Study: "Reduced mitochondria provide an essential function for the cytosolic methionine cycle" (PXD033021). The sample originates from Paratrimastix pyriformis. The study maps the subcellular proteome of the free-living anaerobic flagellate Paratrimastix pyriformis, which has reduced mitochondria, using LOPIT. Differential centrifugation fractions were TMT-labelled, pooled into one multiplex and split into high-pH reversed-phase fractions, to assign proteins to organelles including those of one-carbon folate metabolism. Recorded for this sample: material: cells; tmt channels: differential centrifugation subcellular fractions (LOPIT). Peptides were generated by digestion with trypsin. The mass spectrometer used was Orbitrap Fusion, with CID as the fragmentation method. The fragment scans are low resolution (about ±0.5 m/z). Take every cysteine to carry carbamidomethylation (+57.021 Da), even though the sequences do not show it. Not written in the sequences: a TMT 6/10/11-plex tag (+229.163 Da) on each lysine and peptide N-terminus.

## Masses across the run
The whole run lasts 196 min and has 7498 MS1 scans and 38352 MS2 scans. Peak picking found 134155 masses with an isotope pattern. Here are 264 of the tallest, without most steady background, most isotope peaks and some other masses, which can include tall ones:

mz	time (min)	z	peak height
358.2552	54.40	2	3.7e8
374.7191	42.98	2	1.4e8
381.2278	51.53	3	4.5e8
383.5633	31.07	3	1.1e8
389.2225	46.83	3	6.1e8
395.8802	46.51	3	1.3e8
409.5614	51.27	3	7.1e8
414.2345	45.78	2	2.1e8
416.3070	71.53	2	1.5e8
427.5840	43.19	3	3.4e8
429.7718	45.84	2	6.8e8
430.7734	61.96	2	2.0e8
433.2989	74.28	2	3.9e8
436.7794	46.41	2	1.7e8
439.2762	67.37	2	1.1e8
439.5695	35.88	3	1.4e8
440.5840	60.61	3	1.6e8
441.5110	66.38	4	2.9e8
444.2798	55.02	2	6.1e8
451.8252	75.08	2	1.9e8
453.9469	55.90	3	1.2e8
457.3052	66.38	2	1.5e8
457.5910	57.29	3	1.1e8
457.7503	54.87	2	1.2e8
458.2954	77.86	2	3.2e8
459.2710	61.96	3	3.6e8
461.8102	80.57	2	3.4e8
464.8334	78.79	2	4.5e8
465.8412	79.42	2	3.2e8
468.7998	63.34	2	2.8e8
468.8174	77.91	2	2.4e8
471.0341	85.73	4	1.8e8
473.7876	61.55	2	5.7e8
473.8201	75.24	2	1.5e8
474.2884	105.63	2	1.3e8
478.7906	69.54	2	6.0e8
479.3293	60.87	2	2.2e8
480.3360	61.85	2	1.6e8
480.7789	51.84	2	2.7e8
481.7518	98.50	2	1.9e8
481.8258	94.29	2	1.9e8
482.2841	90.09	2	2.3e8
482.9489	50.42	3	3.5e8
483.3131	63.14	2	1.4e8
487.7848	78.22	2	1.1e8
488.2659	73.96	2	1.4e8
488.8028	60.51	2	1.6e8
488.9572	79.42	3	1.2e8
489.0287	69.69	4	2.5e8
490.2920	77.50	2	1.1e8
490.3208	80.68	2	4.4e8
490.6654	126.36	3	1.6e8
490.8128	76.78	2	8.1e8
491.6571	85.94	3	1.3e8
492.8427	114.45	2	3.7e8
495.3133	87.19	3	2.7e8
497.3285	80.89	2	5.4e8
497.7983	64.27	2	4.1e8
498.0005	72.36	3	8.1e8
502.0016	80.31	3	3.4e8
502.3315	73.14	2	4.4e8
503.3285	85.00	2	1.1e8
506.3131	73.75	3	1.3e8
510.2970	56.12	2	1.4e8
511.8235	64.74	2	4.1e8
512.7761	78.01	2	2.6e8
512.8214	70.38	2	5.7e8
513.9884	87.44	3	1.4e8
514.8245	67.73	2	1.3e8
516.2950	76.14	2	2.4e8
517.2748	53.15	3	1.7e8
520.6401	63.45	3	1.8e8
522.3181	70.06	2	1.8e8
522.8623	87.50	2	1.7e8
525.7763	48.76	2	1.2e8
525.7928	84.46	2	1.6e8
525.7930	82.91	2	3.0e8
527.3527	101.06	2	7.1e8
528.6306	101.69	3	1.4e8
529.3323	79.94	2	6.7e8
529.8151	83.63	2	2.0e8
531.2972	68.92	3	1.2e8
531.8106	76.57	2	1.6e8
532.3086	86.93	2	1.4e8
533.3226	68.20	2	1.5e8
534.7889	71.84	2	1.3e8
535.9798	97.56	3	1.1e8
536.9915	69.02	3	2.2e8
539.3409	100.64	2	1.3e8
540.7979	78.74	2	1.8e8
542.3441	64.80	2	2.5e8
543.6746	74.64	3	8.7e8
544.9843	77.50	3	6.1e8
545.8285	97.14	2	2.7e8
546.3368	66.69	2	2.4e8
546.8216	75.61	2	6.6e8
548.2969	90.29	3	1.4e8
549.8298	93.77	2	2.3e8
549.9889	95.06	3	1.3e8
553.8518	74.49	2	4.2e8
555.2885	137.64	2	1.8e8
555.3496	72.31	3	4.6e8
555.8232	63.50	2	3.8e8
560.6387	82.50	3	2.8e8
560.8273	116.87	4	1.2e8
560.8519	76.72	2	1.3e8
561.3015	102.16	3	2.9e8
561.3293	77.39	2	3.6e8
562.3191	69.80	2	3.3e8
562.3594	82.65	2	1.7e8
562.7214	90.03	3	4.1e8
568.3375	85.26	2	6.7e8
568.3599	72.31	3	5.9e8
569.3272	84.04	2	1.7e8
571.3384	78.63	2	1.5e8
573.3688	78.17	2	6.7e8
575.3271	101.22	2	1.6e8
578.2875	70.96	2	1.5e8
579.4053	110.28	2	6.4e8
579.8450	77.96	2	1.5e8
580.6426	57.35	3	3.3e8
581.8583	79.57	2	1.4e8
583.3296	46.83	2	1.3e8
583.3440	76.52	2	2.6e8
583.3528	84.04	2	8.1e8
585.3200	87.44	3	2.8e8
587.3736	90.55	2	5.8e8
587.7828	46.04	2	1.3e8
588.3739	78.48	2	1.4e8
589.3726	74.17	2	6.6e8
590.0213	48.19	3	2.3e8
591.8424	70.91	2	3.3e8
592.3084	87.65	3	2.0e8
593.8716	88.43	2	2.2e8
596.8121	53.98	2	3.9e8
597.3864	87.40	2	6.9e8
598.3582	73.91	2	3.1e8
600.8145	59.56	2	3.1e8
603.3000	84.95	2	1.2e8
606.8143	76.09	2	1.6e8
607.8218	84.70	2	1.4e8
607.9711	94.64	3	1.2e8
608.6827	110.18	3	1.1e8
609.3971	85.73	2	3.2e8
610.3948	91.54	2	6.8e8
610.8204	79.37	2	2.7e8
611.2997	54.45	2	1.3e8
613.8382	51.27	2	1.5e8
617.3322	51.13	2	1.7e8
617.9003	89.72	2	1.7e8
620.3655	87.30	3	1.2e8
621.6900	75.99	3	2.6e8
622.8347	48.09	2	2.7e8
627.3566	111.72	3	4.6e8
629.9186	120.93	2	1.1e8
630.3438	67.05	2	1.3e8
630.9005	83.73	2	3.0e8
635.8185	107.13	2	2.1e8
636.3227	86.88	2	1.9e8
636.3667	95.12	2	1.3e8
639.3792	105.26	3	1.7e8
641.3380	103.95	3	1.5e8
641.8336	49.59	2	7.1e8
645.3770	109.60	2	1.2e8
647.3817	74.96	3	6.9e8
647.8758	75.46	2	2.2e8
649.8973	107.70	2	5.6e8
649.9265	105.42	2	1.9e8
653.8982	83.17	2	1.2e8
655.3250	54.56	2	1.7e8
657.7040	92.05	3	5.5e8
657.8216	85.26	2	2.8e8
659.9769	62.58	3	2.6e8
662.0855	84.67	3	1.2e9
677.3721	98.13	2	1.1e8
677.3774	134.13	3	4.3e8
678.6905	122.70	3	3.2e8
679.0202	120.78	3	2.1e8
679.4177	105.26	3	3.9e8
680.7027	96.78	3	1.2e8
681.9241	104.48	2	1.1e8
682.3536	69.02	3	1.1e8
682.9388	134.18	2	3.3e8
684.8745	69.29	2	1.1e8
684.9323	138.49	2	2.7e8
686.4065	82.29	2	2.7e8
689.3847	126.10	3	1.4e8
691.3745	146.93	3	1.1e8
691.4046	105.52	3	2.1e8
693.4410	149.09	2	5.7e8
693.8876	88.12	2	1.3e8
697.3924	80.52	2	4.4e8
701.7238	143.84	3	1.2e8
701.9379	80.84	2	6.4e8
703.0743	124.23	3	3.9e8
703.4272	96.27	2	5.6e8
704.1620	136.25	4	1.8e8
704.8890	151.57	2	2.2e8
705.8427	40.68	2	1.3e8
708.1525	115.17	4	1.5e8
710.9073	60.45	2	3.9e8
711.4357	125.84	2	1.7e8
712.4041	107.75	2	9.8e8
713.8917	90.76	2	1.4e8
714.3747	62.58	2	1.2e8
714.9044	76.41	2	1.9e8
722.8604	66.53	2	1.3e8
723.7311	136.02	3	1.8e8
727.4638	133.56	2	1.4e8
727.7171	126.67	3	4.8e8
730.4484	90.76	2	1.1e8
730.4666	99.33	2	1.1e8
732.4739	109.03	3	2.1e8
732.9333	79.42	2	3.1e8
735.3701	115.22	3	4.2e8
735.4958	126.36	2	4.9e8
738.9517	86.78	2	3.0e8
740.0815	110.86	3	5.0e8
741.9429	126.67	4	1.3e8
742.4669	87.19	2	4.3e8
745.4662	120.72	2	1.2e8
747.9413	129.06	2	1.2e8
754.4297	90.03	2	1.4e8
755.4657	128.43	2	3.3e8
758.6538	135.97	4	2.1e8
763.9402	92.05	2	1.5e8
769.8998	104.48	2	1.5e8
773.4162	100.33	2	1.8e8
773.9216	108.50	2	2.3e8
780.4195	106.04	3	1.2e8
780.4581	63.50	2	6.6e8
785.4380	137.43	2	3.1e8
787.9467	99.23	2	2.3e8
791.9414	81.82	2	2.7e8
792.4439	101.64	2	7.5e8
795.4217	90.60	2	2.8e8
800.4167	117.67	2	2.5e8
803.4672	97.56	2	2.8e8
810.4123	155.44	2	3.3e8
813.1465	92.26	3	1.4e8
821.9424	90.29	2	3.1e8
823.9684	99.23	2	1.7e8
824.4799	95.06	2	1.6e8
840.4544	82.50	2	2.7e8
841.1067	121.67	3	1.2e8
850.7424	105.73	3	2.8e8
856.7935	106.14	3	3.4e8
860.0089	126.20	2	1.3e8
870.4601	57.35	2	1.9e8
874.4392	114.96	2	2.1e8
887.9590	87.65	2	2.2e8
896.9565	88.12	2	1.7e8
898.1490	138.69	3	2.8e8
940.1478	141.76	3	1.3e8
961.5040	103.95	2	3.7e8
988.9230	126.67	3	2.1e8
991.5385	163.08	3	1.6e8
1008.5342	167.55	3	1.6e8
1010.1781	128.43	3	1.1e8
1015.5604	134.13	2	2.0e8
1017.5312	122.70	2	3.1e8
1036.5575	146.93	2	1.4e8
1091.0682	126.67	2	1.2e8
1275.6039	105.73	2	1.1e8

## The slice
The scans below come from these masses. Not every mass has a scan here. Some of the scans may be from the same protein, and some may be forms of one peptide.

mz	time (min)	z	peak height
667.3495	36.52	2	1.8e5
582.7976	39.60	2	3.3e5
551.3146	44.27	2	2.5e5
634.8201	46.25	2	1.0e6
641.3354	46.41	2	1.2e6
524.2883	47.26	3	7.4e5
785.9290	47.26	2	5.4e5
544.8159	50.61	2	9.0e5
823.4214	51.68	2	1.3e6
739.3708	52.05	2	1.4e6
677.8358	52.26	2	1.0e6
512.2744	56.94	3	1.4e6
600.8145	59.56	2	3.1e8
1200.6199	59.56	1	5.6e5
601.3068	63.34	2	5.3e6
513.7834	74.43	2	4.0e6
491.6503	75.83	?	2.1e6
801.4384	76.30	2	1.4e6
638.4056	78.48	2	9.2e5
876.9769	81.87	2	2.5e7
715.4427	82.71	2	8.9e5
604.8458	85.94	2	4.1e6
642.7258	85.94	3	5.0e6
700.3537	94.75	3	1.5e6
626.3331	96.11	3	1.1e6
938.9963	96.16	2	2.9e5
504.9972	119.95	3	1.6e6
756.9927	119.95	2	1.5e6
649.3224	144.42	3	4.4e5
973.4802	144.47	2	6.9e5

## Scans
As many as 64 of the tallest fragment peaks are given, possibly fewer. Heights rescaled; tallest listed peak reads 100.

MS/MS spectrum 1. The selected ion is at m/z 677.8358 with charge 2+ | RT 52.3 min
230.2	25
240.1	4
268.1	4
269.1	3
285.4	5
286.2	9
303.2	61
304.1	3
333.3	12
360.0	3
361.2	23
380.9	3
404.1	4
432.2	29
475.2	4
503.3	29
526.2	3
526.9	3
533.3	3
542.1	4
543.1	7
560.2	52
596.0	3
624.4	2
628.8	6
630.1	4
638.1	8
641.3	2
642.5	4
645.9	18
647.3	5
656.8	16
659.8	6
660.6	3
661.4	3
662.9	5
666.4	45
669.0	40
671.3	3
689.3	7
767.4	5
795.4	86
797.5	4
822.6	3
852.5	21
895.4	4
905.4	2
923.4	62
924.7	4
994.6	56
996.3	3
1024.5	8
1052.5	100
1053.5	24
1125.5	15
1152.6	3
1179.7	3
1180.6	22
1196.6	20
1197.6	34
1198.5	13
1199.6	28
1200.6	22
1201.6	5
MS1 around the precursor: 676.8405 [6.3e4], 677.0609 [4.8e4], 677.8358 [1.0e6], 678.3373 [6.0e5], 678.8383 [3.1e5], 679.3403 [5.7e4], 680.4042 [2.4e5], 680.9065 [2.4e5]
Fragment annotation:
| m/z | ion |
|---|---|
| 303.2 | y2 |
| 560.2 | y4 |
| 689.3 | y5 |
| 852.5 | y6 |
| 923.4 | y7 |
| 994.6 | y8 |
| 361.2 | b1 |
| 503.3 | b3 |
| 666.4 | b4 |
| 795.4 | b5 |
| 1052.5 | b7 |
| 1180.6 | b8 |
| 286.2 | y2-NH3 |
| 671.3 | y5-H2O |
| 333.3 | a1 |
| 767.4 | a5 |
| 895.4 | a6 |
| 1024.5 | a7 |
| 1152.6 | a8 |
| 432.2 | y3 or b2 |
| 669.0 | parent-H2O++ |
| 1053.5 | b7 isotope |
Top candidate: MAAYEQEQR [99%]

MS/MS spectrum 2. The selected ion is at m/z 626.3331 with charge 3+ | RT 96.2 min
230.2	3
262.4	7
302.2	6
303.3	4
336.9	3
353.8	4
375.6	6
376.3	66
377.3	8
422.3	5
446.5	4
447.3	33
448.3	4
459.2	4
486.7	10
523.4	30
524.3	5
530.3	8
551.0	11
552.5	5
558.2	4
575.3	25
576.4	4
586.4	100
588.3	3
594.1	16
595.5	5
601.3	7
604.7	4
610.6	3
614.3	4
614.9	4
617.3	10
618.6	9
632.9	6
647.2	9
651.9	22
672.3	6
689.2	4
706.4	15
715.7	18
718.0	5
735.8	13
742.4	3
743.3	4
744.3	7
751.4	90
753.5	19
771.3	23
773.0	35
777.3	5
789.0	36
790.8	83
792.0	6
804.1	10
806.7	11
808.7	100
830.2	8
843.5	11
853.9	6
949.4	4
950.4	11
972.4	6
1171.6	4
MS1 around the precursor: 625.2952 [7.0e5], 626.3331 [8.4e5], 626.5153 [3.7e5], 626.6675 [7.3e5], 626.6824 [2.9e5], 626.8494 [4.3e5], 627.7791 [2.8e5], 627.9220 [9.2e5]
Fragment annotation:
| m/z | ion |
|---|---|
| 376.3 | y1 |
| 447.3 | y2 |
| 575.3 | y3 |
| 706.4 | y4 |
| 353.8 | y4++ |
| 777.3 | y5 |
| 617.3 | y10++ |
| 843.5 | b7 |
| 422.3 | b7++ |
| 972.4 | b8 |
| 486.7 | b8++ |
| 551.0 | b9++ |
| 1171.6 | b10 |
| 586.4 | b10++ |
| 651.9 | b11++ |
| 751.4 | b13++ |
| 715.7 | b12++ or b5 |
| 377.3 | y1 isotope |
| 448.3 | y2 isotope |
| 576.4 | y3 isotope |
Top candidate: DADLAGAEQAMQAK [99%]

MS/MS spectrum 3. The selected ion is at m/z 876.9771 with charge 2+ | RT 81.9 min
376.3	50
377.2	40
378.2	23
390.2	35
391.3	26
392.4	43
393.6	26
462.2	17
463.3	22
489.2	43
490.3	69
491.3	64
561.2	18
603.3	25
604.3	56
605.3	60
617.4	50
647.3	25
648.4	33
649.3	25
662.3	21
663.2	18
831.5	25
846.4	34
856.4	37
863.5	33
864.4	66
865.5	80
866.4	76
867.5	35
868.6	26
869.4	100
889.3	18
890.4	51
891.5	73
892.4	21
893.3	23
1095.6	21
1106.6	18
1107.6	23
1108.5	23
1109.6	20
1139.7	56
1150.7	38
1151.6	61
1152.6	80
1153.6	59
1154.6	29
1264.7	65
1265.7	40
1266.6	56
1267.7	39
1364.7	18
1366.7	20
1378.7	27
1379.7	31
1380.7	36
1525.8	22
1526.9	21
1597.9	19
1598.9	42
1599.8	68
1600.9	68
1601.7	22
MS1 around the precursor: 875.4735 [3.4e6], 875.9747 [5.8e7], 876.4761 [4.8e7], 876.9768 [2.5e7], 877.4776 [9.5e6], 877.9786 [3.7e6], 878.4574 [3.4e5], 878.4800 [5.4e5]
Fragment annotation: no ion series assigned
Top candidate: no confident match

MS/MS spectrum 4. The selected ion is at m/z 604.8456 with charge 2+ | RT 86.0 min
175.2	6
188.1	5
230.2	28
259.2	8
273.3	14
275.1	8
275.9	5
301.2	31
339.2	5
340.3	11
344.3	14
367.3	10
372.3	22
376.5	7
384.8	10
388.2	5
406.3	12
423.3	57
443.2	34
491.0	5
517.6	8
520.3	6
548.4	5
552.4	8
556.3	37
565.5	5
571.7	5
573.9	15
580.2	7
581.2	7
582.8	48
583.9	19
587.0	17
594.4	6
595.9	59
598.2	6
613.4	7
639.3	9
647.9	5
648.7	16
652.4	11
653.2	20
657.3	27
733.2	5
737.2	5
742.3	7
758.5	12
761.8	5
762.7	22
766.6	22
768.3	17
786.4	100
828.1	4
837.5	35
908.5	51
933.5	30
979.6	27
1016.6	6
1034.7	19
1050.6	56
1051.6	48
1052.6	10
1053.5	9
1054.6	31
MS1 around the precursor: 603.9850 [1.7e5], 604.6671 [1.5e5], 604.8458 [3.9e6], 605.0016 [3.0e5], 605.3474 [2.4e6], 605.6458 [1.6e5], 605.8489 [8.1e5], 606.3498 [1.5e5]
Fragment annotation:
| m/z | ion |
|---|---|
| 175.2 | y1 |
| 423.3 | y3 |
| 552.4 | y4 |
| 653.2 | y5 |
| 837.5 | y7 |
| 908.5 | y8 |
| 301.2 | b1 |
| 372.3 | b2 |
| 443.2 | b3 |
| 556.3 | b4 |
| 657.3 | b5 |
| 786.4 | b6 |
| 933.5 | b7 |
| 1034.7 | b8 |
| 259.2 | y2-NH3 |
| 406.3 | y3-NH3 |
| 639.3 | b5-H2O |
| 1016.6 | b8-H2O |
| 273.3 | a1 |
| 344.3 | a2 |
| 595.9 | parent-H2O++ |
Top candidate: AAALTEFTR [99%]

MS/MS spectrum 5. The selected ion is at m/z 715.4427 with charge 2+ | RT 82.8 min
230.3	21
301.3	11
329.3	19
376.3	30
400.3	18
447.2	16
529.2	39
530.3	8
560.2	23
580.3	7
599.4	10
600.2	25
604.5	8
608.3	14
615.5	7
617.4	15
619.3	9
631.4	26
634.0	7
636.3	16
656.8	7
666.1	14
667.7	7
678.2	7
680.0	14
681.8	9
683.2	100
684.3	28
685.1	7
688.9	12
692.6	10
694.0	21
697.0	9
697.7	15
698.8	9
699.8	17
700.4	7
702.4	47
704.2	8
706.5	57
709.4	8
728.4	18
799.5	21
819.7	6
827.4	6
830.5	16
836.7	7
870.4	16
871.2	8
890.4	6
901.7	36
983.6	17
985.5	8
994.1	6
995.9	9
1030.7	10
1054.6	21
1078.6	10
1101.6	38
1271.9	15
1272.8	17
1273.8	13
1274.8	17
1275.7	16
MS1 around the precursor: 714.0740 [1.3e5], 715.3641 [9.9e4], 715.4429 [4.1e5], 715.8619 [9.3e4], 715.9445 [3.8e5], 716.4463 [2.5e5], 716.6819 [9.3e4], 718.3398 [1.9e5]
Fragment annotation:
| m/z | ion |
|---|---|
| 376.3 | y1 |
| 447.2 | y2 |
| 560.2 | y3 |
| 631.4 | y4 |
| 702.4 | y5 |
| 830.5 | y6 |
| 901.7 | y7 |
| 1030.7 | y8 |
| 1101.6 | y9 |
| 329.3 | b1 |
| 400.3 | b2 |
| 529.2 | b3 |
| 600.2 | b4 |
| 728.4 | b5 |
| 799.5 | b6 |
| 870.4 | b7 |
| 983.6 | b8 |
| 1054.6 | b9 |
| 301.3 | a1 |
| 700.4 | a5 |
| 706.5 | parent-H2O++ |
| 530.3 | b3 isotope |
| 871.2 | b7 isotope |
Top candidate: VAEAQAALAK [99%]

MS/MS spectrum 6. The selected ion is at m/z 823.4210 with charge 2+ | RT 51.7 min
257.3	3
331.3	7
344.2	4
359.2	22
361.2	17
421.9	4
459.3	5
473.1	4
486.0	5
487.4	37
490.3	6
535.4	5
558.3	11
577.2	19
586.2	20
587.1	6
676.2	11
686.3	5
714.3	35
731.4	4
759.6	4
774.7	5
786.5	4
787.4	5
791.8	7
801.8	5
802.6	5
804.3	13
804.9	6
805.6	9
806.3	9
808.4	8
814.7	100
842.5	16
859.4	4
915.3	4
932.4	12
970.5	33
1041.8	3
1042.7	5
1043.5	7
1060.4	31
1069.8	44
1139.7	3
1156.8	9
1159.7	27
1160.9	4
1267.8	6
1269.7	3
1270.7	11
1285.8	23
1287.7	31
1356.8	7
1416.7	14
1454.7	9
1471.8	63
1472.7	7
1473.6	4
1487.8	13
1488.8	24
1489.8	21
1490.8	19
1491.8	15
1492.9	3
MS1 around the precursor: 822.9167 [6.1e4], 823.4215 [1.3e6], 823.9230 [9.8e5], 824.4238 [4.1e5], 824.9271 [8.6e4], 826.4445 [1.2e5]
Fragment annotation:
| m/z | ion |
|---|---|
| 361.2 | y3 |
| 490.3 | y4 |
| 577.2 | y5 |
| 676.2 | y6 |
| 804.3 | y7 |
| 932.4 | y8 |
| 1060.4 | y9 |
| 1159.7 | y10 |
| 1287.7 | y11 |
| 359.2 | b1 |
| 487.4 | b2 |
| 586.2 | b3 |
| 714.3 | b4 |
| 842.5 | b5 |
| 970.5 | b6 |
| 1069.8 | b7 |
| 1156.8 | b8 |
| 1285.8 | b9 |
| 1356.8 | b10 |
| 1471.8 | b11 |
| 344.2 | y3-NH3 |
| 473.1 | y4-NH3 |
| 786.5 | y7-H2O |
| 787.4 | y7-NH3 |
| 915.3 | y8-NH3 |
| 1042.7 | y9-H2O |
| 1043.5 | y9-NH3 |
| 1269.7 | y11-H2O |
| 1270.7 | y11-NH3 |
| 1139.7 | b8-NH3 |
| 1267.8 | b9-H2O |
| 1454.7 | b11-NH3 |
| 331.3 | a1 |
| 459.3 | a2 |
| 558.3 | a3 |
| 686.3 | a4 |
| 814.7 | parent-H2O++ |
| 587.1 | b3 isotope |
| 1160.9 | y10 isotope |
| 1472.7 | b11 isotope |
Top candidate: EQVQQQVSEADR [99%]

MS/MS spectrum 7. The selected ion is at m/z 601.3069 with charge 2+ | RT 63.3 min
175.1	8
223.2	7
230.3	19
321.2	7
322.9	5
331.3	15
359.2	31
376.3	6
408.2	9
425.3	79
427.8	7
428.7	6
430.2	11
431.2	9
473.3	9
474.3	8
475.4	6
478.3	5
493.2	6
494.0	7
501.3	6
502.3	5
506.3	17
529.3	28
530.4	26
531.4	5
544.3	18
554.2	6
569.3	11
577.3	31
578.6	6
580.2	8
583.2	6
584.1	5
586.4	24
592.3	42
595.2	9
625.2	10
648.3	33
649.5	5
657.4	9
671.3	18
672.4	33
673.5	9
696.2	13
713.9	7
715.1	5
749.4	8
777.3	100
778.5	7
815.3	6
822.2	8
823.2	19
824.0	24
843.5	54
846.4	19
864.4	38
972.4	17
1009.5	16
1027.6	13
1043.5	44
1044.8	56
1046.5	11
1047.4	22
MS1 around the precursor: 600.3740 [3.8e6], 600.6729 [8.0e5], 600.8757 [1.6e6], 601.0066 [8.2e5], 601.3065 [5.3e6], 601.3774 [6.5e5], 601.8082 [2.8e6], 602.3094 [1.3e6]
Fragment annotation:
| m/z | ion |
|---|---|
| 175.1 | y1 |
| 425.3 | y3 |
| 554.2 | y4 |
| 625.2 | y5 |
| 696.2 | y6 |
| 843.5 | y7 |
| 359.2 | b1 |
| 506.3 | b2 |
| 577.3 | b3 |
| 648.3 | b4 |
| 777.3 | b5 |
| 864.4 | b6 |
| 1027.6 | b7 |
| 321.2 | y2-NH3 |
| 408.2 | y3-NH3 |
| 846.4 | b6-H2O |
| 1009.5 | b7-H2O |
| 331.3 | a1 |
| 478.3 | a2 |
| 749.4 | a5 |
| 592.3 | parent-H2O++ |
| 649.5 | b4 isotope |
| 778.5 | b5 isotope |
Top candidate: Q[+0.9840]FAAESYR [99%]

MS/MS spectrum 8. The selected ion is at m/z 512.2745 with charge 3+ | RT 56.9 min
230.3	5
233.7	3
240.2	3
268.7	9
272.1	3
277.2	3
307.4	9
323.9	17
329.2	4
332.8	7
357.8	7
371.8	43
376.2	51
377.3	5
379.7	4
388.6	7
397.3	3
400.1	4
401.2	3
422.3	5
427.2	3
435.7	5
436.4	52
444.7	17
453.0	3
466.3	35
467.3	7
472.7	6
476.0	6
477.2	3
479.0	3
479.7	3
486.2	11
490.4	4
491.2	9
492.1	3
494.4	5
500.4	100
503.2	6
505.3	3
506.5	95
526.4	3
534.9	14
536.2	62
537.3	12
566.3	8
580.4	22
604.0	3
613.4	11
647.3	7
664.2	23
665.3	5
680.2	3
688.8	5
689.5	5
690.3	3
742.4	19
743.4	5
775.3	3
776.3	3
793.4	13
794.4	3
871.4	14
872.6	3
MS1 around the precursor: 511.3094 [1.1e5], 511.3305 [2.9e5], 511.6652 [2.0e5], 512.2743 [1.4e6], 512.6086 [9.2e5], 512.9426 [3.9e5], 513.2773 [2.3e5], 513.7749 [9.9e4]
Fragment annotation:
| m/z | ion |
|---|---|
| 376.2 | y1 |
| 536.2 | y2 |
| 268.7 | y2++ |
| 664.2 | y3 |
| 793.4 | y4 |
| 604.0 | y7++ |
| 329.2 | b1 |
| 466.3 | b2 |
| 613.4 | b3 |
| 307.4 | b3++ |
| 742.4 | b4 |
| 371.8 | b4++ |
| 871.4 | b5 |
| 436.4 | b5++ |
| 500.4 | b6++ |
| 580.4 | b7++ |
| 647.3 | y3-NH3 |
| 491.2 | b6-H2O++ |
| 506.5 | parent-H2O+++ |
| 377.3 | y1 isotope |
| 467.3 | b2 isotope |
| 537.3 | y2 isotope |
| 665.3 | y3 isotope |
| 743.4 | b4 isotope |
| 794.4 | y4 isotope |
| 872.6 | b5 isotope |
Top candidate: VHFEEQCK [99%]

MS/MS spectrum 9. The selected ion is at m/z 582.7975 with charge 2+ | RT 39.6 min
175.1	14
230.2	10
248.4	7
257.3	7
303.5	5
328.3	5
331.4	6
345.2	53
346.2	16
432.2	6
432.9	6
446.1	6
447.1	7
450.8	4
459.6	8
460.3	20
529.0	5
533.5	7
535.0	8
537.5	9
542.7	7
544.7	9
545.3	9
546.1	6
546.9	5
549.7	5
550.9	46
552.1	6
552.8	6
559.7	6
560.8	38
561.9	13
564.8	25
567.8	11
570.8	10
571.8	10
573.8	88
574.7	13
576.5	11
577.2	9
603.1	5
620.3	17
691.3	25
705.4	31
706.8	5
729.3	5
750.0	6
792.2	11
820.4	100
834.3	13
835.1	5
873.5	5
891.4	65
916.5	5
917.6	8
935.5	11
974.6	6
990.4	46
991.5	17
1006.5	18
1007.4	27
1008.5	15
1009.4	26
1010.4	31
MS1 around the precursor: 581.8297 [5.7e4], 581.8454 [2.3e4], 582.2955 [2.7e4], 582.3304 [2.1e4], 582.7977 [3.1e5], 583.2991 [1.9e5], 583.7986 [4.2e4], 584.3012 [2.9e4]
Fragment annotation:
| m/z | ion |
|---|---|
| 175.1 | y1 |
| 345.2 | y3 |
| 545.3 | y5 |
| 705.4 | y6 |
| 834.3 | y7 |
| 460.3 | b2 |
| 620.3 | b3 |
| 691.3 | b4 |
| 820.4 | b5 |
| 891.4 | b6 |
| 990.4 | b7 |
| 873.5 | b6-H2O |
| 432.2 | a2 |
| 573.8 | parent-H2O++ |
| 835.1 | y7 isotope |
| 991.5 | b7 isotope |
Top candidate: TECAEAVR [95%]

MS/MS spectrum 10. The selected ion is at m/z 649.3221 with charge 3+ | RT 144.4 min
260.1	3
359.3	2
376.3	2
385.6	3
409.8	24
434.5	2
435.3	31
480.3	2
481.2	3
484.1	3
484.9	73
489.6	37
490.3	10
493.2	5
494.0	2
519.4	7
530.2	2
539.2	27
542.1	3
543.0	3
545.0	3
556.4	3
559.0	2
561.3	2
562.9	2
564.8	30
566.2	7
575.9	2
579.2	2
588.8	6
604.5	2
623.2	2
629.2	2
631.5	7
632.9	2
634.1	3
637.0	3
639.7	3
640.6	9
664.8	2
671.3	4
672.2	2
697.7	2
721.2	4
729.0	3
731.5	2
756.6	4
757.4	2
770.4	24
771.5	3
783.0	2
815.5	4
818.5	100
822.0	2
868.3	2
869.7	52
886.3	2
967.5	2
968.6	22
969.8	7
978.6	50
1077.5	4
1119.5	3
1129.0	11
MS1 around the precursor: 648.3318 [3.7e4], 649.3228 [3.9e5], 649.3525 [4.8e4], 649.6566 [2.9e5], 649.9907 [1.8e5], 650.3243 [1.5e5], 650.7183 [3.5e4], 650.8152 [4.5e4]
Fragment annotation:
| m/z | ion |
|---|---|
| 490.3 | y4 |
| 721.2 | y6 |
| 818.5 | y7 |
| 409.8 | y7++ |
| 978.6 | y8 |
| 489.6 | y8++ |
| 1077.5 | y9 |
| 539.2 | y9++ |
| 588.8 | y10++ |
| 671.3 | b3 |
| 770.4 | b4 |
| 869.7 | b5 |
| 435.3 | b5++ |
| 968.6 | b6 |
| 484.9 | b6++ |
| 1129.0 | b7 |
| 564.8 | b7++ |
| 729.0 | b10++ |
| 672.2 | b3 isotope |
| 771.5 | b4 isotope |
| 969.8 | b6 isotope |
Top candidate: FFFVVVCPACDAER [99%]

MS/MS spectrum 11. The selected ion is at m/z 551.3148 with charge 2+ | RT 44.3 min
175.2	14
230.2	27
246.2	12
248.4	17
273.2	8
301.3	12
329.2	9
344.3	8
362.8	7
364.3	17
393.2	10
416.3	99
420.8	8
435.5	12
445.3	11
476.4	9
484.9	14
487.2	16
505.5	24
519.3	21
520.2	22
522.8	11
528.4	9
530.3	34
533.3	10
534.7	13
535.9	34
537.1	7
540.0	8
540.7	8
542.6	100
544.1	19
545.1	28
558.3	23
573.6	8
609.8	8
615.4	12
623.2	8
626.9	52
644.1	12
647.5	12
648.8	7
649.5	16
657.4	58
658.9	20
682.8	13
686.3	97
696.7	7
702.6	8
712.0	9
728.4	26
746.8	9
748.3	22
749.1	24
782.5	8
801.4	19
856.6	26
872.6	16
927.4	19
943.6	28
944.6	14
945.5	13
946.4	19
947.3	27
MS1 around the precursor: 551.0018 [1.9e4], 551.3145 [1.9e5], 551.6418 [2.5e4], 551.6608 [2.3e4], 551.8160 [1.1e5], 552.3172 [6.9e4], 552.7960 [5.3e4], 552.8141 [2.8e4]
Fragment annotation:
| m/z | ion |
|---|---|
| 175.2 | y1 |
| 246.2 | y2 |
| 445.3 | y4 |
| 544.1 | y5 |
| 615.4 | y6 |
| 686.3 | y7 |
| 801.4 | y8 |
| 301.3 | b1 |
| 416.3 | b2 |
| 487.2 | b3 |
| 558.3 | b4 |
| 657.4 | b5 |
| 728.4 | b6 |
| 856.6 | b7 |
| 927.4 | b8 |
| 273.2 | a1 |
| 542.6 | parent-H2O++ |
Top candidate: ADAAVAQAR [99%]

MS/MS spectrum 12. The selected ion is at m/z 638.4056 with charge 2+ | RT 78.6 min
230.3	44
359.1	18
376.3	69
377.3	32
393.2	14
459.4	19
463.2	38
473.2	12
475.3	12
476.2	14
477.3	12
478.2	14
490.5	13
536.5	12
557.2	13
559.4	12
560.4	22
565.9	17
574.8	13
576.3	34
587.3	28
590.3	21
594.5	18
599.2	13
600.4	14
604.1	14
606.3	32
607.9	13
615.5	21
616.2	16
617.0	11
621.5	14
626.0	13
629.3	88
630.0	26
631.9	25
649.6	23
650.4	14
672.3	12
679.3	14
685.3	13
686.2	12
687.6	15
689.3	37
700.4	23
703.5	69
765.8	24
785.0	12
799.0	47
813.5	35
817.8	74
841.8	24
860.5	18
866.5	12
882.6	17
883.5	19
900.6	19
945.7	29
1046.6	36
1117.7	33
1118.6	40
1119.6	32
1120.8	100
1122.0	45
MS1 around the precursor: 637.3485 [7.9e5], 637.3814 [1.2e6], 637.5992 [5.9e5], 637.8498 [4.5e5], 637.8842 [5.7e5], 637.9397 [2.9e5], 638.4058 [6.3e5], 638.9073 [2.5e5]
Fragment annotation:
| m/z | ion |
|---|---|
| 376.3 | y1 |
| 463.2 | y2 |
| 576.3 | y3 |
| 689.3 | y4 |
| 817.8 | y5 |
| 945.7 | y7 |
| 459.4 | b3 |
| 587.3 | b4 |
| 700.4 | b5 |
| 813.5 | b6 |
| 900.6 | b7 |
| 882.6 | b7-H2O |
| 883.5 | b7-NH3 |
| 629.3 | parent-H2O++ |
Top candidate: TGAQLLSK [99%]

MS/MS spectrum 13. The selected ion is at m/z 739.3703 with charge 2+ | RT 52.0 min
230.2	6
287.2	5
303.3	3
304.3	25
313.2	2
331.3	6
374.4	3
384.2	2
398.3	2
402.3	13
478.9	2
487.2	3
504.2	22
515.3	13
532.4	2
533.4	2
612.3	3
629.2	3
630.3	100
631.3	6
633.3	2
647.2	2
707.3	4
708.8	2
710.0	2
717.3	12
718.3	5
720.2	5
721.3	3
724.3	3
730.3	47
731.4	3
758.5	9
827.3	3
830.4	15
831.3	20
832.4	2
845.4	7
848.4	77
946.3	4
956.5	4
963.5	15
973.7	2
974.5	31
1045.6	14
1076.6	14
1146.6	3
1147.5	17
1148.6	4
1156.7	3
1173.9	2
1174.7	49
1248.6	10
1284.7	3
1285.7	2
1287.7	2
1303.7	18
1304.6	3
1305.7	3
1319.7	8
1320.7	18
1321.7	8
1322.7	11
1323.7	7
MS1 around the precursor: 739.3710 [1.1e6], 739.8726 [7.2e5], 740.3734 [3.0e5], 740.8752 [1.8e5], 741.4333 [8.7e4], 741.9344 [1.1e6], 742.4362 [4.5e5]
Fragment annotation:
| m/z | ion |
|---|---|
| 304.3 | y2 |
| 504.2 | y4 |
| 633.3 | y5 |
| 848.4 | y7 |
| 963.5 | y8 |
| 1076.6 | y9 |
| 1147.5 | y10 |
| 331.3 | b1 |
| 402.3 | b2 |
| 515.3 | b3 |
| 630.3 | b4 |
| 758.5 | b5 |
| 845.4 | b6 |
| 974.5 | b7 |
| 1045.6 | b8 |
| 1174.7 | b9 |
| 1303.7 | b10 |
| 287.2 | y2-NH3 |
| 487.2 | y4-NH3 |
| 830.4 | y7-H2O |
| 831.3 | y7-NH3 |
| 384.2 | b2-H2O |
| 612.3 | b4-H2O |
| 956.5 | b7-H2O |
| 1156.7 | b9-H2O |
| 303.3 | a1 |
| 374.4 | a2 |
| 1146.6 | a9 |
| 730.3 | parent-H2O++ |
| 631.3 | b4 isotope |
| 832.4 | y7-NH3 isotope |
| 1148.6 | y10 isotope |
| 1304.6 | b10 isotope |
Top candidate: TALDQSEAEER [99%]

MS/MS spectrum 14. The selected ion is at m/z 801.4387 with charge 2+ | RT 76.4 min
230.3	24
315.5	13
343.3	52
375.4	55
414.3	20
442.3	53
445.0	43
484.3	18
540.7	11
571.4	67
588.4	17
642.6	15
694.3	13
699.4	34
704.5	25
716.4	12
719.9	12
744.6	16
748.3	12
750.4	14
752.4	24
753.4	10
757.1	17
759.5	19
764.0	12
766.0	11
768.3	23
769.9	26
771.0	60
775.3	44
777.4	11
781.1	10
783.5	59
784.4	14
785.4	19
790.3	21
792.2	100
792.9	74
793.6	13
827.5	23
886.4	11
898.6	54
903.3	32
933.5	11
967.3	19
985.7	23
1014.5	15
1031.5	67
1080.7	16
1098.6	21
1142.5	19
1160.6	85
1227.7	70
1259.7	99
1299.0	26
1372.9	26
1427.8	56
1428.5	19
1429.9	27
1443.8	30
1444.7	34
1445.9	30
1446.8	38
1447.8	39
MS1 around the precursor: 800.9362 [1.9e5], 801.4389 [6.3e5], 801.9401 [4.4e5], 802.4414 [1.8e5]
Fragment annotation:
| m/z | ion |
|---|---|
| 375.4 | y3 |
| 704.5 | y6 |
| 775.3 | y7 |
| 1031.5 | y9 |
| 1160.6 | y10 |
| 1259.7 | y11 |
| 343.3 | b1 |
| 442.3 | b2 |
| 571.4 | b3 |
| 699.4 | b4 |
| 827.5 | b5 |
| 898.6 | b6 |
| 985.7 | b7 |
| 1098.6 | b8 |
| 1227.7 | b9 |
| 1427.8 | b11 |
| 1014.5 | y9-NH3 |
| 1142.5 | y10-H2O |
| 1080.7 | b8-H2O |
| 414.3 | a2 |
| 792.2 | parent-H2O++ |
Top candidate: LVEQQASLEAER [99%]

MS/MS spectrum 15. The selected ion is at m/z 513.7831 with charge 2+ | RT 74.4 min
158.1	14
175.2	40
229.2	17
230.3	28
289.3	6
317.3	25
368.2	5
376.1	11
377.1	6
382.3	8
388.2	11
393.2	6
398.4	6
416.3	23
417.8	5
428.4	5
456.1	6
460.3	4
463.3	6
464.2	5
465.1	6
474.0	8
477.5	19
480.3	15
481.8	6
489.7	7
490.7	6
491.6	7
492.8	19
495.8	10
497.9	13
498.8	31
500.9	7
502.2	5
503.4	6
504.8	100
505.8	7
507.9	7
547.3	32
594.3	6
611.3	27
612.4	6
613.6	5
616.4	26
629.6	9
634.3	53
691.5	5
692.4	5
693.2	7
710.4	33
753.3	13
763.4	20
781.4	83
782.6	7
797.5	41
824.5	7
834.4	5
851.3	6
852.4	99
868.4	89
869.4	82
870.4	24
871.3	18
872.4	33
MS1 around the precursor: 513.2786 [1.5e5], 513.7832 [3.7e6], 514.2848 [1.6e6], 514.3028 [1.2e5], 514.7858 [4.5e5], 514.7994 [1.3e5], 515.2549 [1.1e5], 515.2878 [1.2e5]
Fragment annotation:
| m/z | ion |
|---|---|
| 175.2 | y1 |
| 393.2 | y3 |
| 480.3 | y4 |
| 611.3 | y5 |
| 710.4 | y6 |
| 317.3 | b1 |
| 416.3 | b2 |
| 547.3 | b3 |
| 634.3 | b4 |
| 781.4 | b5 |
| 852.4 | b6 |
| 158.1 | y1-NH3 |
| 229.2 | y2-NH3 |
| 376.1 | y3-NH3 |
| 463.3 | y4-NH3 |
| 594.3 | y5-NH3 |
| 692.4 | y6-H2O |
| 693.2 | y6-NH3 |
| 398.4 | b2-H2O |
| 616.4 | b4-H2O |
| 763.4 | b5-H2O |
| 834.4 | b6-H2O |
| 289.3 | a1 |
| 388.2 | a2 |
| 824.5 | a6 |
| 504.8 | parent-H2O++ |
| 612.4 | y5 isotope |
Top candidate: SVMSFAR [99%]

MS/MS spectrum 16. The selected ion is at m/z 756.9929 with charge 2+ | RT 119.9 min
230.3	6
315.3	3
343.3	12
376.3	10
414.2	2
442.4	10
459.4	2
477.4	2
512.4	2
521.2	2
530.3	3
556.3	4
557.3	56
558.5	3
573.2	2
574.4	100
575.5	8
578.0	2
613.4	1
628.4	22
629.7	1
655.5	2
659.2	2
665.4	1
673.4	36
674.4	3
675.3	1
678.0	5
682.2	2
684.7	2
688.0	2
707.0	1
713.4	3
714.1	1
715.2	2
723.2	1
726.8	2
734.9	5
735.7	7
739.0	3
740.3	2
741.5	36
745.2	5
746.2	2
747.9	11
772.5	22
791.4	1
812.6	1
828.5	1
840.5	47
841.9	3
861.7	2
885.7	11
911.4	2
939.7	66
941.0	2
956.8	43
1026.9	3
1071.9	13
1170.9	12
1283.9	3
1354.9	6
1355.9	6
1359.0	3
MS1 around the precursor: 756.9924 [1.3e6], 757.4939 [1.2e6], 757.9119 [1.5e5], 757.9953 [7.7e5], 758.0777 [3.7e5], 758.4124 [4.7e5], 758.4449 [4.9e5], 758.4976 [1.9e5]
Fragment annotation:
| m/z | ion |
|---|---|
| 376.3 | y1 |
| 477.4 | y2 |
| 574.4 | y3 |
| 673.4 | y4 |
| 772.5 | y5 |
| 885.7 | y6 |
| 956.8 | y7 |
| 1071.9 | y8 |
| 1170.9 | y9 |
| 343.3 | b1 |
| 442.4 | b2 |
| 557.3 | b3 |
| 628.4 | b4 |
| 741.5 | b5 |
| 840.5 | b6 |
| 939.7 | b7 |
| 459.4 | y2-H2O |
| 315.3 | a1 |
| 713.4 | a5 |
| 747.9 | parent-H2O++ |
| 558.5 | b3 isotope |
| 575.5 | y3 isotope |
| 674.4 | y4 isotope |
Top candidate: LVN[+0.9840]AIVVPTK [99%]

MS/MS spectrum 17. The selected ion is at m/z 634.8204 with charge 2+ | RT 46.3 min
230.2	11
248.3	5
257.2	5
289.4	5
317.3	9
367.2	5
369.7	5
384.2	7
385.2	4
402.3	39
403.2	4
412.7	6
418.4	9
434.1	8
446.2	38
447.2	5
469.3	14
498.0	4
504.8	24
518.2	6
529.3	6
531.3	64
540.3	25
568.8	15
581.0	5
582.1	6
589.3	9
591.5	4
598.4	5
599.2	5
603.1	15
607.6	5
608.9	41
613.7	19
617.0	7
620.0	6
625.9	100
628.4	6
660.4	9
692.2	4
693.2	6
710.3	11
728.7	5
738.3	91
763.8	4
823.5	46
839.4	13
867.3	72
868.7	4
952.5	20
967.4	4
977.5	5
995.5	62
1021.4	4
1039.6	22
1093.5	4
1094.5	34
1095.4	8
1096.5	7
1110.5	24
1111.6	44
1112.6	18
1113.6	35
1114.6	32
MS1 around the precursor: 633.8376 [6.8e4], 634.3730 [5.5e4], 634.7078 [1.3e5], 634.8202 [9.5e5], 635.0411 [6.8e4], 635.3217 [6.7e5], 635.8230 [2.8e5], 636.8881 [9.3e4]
Fragment annotation:
| m/z | ion |
|---|---|
| 402.3 | y3 |
| 531.3 | y4 |
| 660.4 | y5 |
| 823.5 | y6 |
| 952.5 | y7 |
| 317.3 | b1 |
| 446.2 | b2 |
| 738.3 | b4 |
| 867.3 | b5 |
| 995.5 | b6 |
| 1094.5 | b7 |
| 384.2 | y3-H2O |
| 977.5 | b6-H2O |
| 418.4 | a2 |
| 839.4 | a5 |
| 625.9 | parent-H2O++ |
| 403.2 | y3 isotope |
| 447.2 | b2 isotope |
| 1095.4 | b7 isotope |
Top candidate: SEYEEQVR [99%]

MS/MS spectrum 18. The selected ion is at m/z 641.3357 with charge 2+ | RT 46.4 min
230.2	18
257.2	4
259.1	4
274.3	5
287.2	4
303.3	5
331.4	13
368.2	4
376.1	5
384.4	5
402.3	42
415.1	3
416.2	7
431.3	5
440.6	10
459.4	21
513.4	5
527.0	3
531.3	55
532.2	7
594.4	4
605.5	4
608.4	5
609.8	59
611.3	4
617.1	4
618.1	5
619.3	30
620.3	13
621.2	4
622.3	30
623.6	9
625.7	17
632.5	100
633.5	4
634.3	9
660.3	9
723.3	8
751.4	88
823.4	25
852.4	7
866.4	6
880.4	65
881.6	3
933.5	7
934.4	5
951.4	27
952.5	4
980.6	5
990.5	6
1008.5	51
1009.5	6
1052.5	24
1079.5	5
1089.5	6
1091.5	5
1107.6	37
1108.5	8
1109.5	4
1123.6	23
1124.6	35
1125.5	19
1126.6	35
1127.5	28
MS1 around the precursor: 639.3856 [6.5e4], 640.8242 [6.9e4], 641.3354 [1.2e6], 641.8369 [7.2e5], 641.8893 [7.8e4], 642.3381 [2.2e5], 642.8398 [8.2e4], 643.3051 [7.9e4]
Fragment annotation:
| m/z | ion |
|---|---|
| 274.3 | y2 |
| 402.3 | y3 |
| 531.3 | y4 |
| 660.3 | y5 |
| 823.4 | y6 |
| 951.4 | y7 |
| 459.4 | b2 |
| 622.3 | b3 |
| 751.4 | b4 |
| 880.4 | b5 |
| 1008.5 | b6 |
| 1107.6 | b7 |
| 933.5 | y7-H2O |
| 990.5 | b6-H2O |
| 1089.5 | b7-H2O |
| 303.3 | a1 |
| 431.3 | a2 |
| 594.4 | a3 |
| 632.5 | parent-H2O++ |
| 532.2 | y4 isotope |
| 952.5 | y7 isotope |
| 1009.5 | b6 isotope |
| 1108.5 | b7 isotope |
Top candidate: TQYEEQVR [99%]

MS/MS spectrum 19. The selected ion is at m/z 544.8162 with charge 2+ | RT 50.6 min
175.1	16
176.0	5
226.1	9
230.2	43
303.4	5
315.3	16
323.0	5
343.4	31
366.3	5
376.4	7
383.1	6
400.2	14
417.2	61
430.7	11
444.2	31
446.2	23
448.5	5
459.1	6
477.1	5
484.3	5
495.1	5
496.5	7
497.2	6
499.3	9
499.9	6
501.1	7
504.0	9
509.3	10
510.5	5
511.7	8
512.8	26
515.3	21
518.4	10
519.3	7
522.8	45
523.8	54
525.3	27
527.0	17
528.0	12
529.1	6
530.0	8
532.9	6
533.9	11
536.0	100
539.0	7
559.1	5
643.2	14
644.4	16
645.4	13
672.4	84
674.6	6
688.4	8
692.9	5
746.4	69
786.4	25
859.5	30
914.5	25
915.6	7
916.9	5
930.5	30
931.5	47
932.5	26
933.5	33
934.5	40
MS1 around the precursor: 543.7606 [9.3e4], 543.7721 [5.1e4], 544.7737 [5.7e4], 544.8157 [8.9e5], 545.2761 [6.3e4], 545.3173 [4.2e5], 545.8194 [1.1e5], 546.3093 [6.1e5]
Fragment annotation:
| m/z | ion |
|---|---|
| 175.1 | y1 |
| 417.2 | y3 |
| 645.4 | y5 |
| 746.4 | y6 |
| 343.4 | b1 |
| 444.2 | b2 |
| 672.4 | b4 |
| 786.4 | b5 |
| 914.5 | b6 |
| 400.2 | y3-NH3 |
| 525.3 | b3-H2O |
| 315.3 | a1 |
| 515.3 | a3 |
| 644.4 | a4 |
| 536.0 | parent-H2O++ |
| 915.6 | b6 isotope |
Top candidate: LTVENQR [65%]

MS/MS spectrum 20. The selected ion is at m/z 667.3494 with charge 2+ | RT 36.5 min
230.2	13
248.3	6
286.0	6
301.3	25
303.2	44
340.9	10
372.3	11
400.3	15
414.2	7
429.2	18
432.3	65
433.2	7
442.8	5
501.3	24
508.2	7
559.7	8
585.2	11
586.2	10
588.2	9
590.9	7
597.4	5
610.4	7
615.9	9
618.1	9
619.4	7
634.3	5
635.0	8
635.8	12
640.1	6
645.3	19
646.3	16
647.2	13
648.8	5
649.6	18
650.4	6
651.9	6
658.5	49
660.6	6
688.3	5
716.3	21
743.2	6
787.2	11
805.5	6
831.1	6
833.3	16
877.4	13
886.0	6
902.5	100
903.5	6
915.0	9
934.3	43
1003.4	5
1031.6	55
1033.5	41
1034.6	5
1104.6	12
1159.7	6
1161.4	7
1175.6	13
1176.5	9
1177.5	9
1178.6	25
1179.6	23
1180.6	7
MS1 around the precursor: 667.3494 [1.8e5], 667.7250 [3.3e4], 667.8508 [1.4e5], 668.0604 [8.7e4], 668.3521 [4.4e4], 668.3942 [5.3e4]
Fragment annotation:
| m/z | ion |
|---|---|
| 303.2 | y2 |
| 432.3 | y3 |
| 618.1 | y5 |
| 833.3 | y7 |
| 934.3 | y8 |
| 1033.5 | y9 |
| 301.3 | b1 |
| 400.3 | b2 |
| 501.3 | b3 |
| 588.2 | b4 |
| 716.3 | b5 |
| 902.5 | b7 |
| 1031.6 | b8 |
| 1159.7 | b9 |
| 414.2 | y3-H2O |
| 372.3 | a2 |
| 688.3 | a5 |
| 658.5 | parent-H2O++ |
| 433.2 | y3 isotope |
| 903.5 | b7 isotope |
| 1034.6 | y9 isotope |
Top candidate: AVTSQADEQR [99%]

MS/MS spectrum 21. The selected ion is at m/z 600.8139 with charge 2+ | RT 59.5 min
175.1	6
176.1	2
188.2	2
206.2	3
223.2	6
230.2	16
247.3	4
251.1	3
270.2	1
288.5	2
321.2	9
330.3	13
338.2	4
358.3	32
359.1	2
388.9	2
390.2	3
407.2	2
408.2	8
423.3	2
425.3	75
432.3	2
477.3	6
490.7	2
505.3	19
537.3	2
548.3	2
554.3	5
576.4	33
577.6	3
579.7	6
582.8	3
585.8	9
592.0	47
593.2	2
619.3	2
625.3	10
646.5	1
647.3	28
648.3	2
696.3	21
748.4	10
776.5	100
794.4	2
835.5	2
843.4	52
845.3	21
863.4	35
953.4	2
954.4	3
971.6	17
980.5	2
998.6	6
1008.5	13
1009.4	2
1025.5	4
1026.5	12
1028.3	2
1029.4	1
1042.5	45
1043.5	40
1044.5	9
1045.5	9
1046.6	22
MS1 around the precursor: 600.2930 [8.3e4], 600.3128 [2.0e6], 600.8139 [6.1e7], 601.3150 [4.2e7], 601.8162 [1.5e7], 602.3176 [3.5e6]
Relative to scan 7, this peptide measures about 0.99 Da lighter. Recurring here: scan 7's y1, y3, y4, y5, y6 and y7.
Fragment annotation:
| m/z | ion |
|---|---|
| 175.1 | y1 |
| 338.2 | y2 |
| 425.3 | y3 |
| 554.3 | y4 |
| 625.3 | y5 |
| 696.3 | y6 |
| 843.4 | y7 |
| 358.3 | b1 |
| 505.3 | b2 |
| 576.4 | b3 |
| 647.3 | b4 |
| 776.5 | b5 |
| 863.4 | b6 |
| 1026.5 | b7 |
| 321.2 | y2-NH3 |
| 407.2 | y3-H2O |
| 408.2 | y3-NH3 |
| 537.3 | y4-NH3 |
| 1008.5 | b7-H2O |
| 330.3 | a1 |
| 477.3 | a2 |
| 548.3 | a3 |
| 748.4 | a5 |
| 592.0 | parent-H2O++ |
| 648.3 | b4 isotope |
| 1009.4 | b7-H2O isotope |
Top candidate: QFAAESYR [99%]

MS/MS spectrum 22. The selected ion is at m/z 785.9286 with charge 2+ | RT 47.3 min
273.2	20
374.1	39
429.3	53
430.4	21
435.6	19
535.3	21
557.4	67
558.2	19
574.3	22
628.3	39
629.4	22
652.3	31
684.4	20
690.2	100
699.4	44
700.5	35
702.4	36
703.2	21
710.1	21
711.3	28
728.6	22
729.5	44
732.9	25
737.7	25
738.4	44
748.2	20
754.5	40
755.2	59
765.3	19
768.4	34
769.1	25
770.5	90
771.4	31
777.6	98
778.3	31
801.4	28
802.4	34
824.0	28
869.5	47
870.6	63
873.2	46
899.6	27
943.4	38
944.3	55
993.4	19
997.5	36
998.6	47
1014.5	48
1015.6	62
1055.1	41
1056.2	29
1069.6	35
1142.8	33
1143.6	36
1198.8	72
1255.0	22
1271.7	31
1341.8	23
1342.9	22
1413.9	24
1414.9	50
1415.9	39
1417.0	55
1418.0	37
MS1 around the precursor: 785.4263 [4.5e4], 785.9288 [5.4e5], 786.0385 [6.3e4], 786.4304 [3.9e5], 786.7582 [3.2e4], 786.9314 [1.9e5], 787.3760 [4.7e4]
Fragment annotation:
| m/z | ion |
|---|---|
| 374.1 | y3 |
| 574.3 | y5 |
| 702.4 | y6 |
| 801.4 | y7 |
| 943.4 | y9 |
| 1014.5 | y10 |
| 1142.8 | y11 |
| 429.3 | b2 |
| 557.4 | b3 |
| 628.3 | b4 |
| 699.4 | b5 |
| 770.5 | b6 |
| 869.5 | b7 |
| 997.5 | b8 |
| 684.4 | y6-H2O |
| 273.2 | a1 |
| 430.4 | b2 isotope |
| 558.2 | b3 isotope |
| 703.2 | y6 isotope |
| 771.4 | b6 isotope |
Top candidate: AQQAAAVQAEQAR [99%]

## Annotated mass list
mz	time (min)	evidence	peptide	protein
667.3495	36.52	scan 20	AVTSQADEQR	Uncharacterized protein (A0ABQ8UZ27)
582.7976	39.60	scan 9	TECAEAVR	Uncharacterized protein (A0ABQ8UZ27)
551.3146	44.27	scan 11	ADAAVAQAR	Uncharacterized protein (A0ABQ8UZ27)
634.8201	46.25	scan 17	SEYEEQVR	Uncharacterized protein (A0ABQ8UZ27)
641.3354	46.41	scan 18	TQYEEQVR	Uncharacterized protein (A0ABQ8UZ27)
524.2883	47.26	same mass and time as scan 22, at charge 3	AQQAAAVQAEQAR	Uncharacterized protein (A0ABQ8UZ27)
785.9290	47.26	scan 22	AQQAAAVQAEQAR	Uncharacterized protein (A0ABQ8UZ27)
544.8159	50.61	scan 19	LTVENQR (uncertain)	Uncharacterized protein (A0ABQ8UZ27), if the peptide is right
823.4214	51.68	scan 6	EQVQQQVSEADR	Uncharacterized protein (A0ABQ8UZ27)
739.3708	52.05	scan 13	TALDQSEAEER	Uncharacterized protein (A0ABQ8UZ27)
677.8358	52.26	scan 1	MAAYEQEQR	Uncharacterized protein (A0ABQ8UZ27)
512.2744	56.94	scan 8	VHFEEQCK	Uncharacterized protein (A0ABQ8UZ27)
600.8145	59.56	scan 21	QFAAESYR	Uncharacterized protein (A0ABQ8UZS9)
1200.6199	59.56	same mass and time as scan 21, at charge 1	QFAAESYR	Uncharacterized protein (A0ABQ8UZS9)
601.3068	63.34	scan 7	Q[+0.9840]FAAESYR	Uncharacterized protein (A0ABQ8UZS9)
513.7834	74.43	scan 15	SVMSFAR	Thioredoxin domain-containing protein (A0ABQ8UJS3)
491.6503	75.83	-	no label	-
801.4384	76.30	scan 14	LVEQQASLEAER	Uncharacterized protein (A0ABQ8UZ27)
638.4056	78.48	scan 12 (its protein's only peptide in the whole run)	TGAQLLSK	Exocyst complex subunit 6 (A0ABQ8UF15) (rests on one peptide)
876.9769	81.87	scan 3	no label	-
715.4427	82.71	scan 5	VAEAQAALAK	Uncharacterized protein (A0ABQ8UZ27)
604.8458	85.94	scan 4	AAALTEFTR	Thioredoxin domain-containing protein (A0ABQ8UJS3)
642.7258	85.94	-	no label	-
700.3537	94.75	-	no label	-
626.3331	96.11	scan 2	DADLAGAEQAMQAK	Uncharacterized protein (A0ABQ8UZ27)
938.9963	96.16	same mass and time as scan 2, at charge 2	DADLAGAEQAMQAK	Uncharacterized protein (A0ABQ8UZ27)
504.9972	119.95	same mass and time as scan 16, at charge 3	LVN[+0.9840]AIVVPTK	Uncharacterized protein (A0ABQ8UZS9)
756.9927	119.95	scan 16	LVN[+0.9840]AIVVPTK	Uncharacterized protein (A0ABQ8UZS9)
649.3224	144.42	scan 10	FFFVVVCPACDAER	Thioredoxin domain-containing protein (A0ABQ8UJS3)
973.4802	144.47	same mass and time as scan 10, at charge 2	FFFVVVCPACDAER	Thioredoxin domain-containing protein (A0ABQ8UJS3)

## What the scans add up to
- Scans 1, 2, 5, 6, 8, 9, 11, 13, 14, 17, 18, 20 and 22: 13 peptides of Uncharacterized protein (PAPYR_629, A0ABQ8UZ27). These scans cover residues 815-832, 1617-1629, 1813-1822, 1972-1983, 2040-2048, 2062-2073, 2445-2458, 2669-2676, 3001-3009, 3156-3163, 3255-3262 and 3281-3291 of its 3689 residues. Scan 19 may belong here too.
- Scans 4, 10 and 15: 3 peptides of Thioredoxin domain-containing protein (PAPYR_5642, A0ABQ8UJS3). These scans cover residues 98-106, 115-128 and 134-140 of its 228 residues.
- Scans 7, 16 and 21: 2 peptides of Uncharacterized protein (PAPYR_78, A0ABQ8UZS9). These scans cover residues 4-21 of its 71 residues.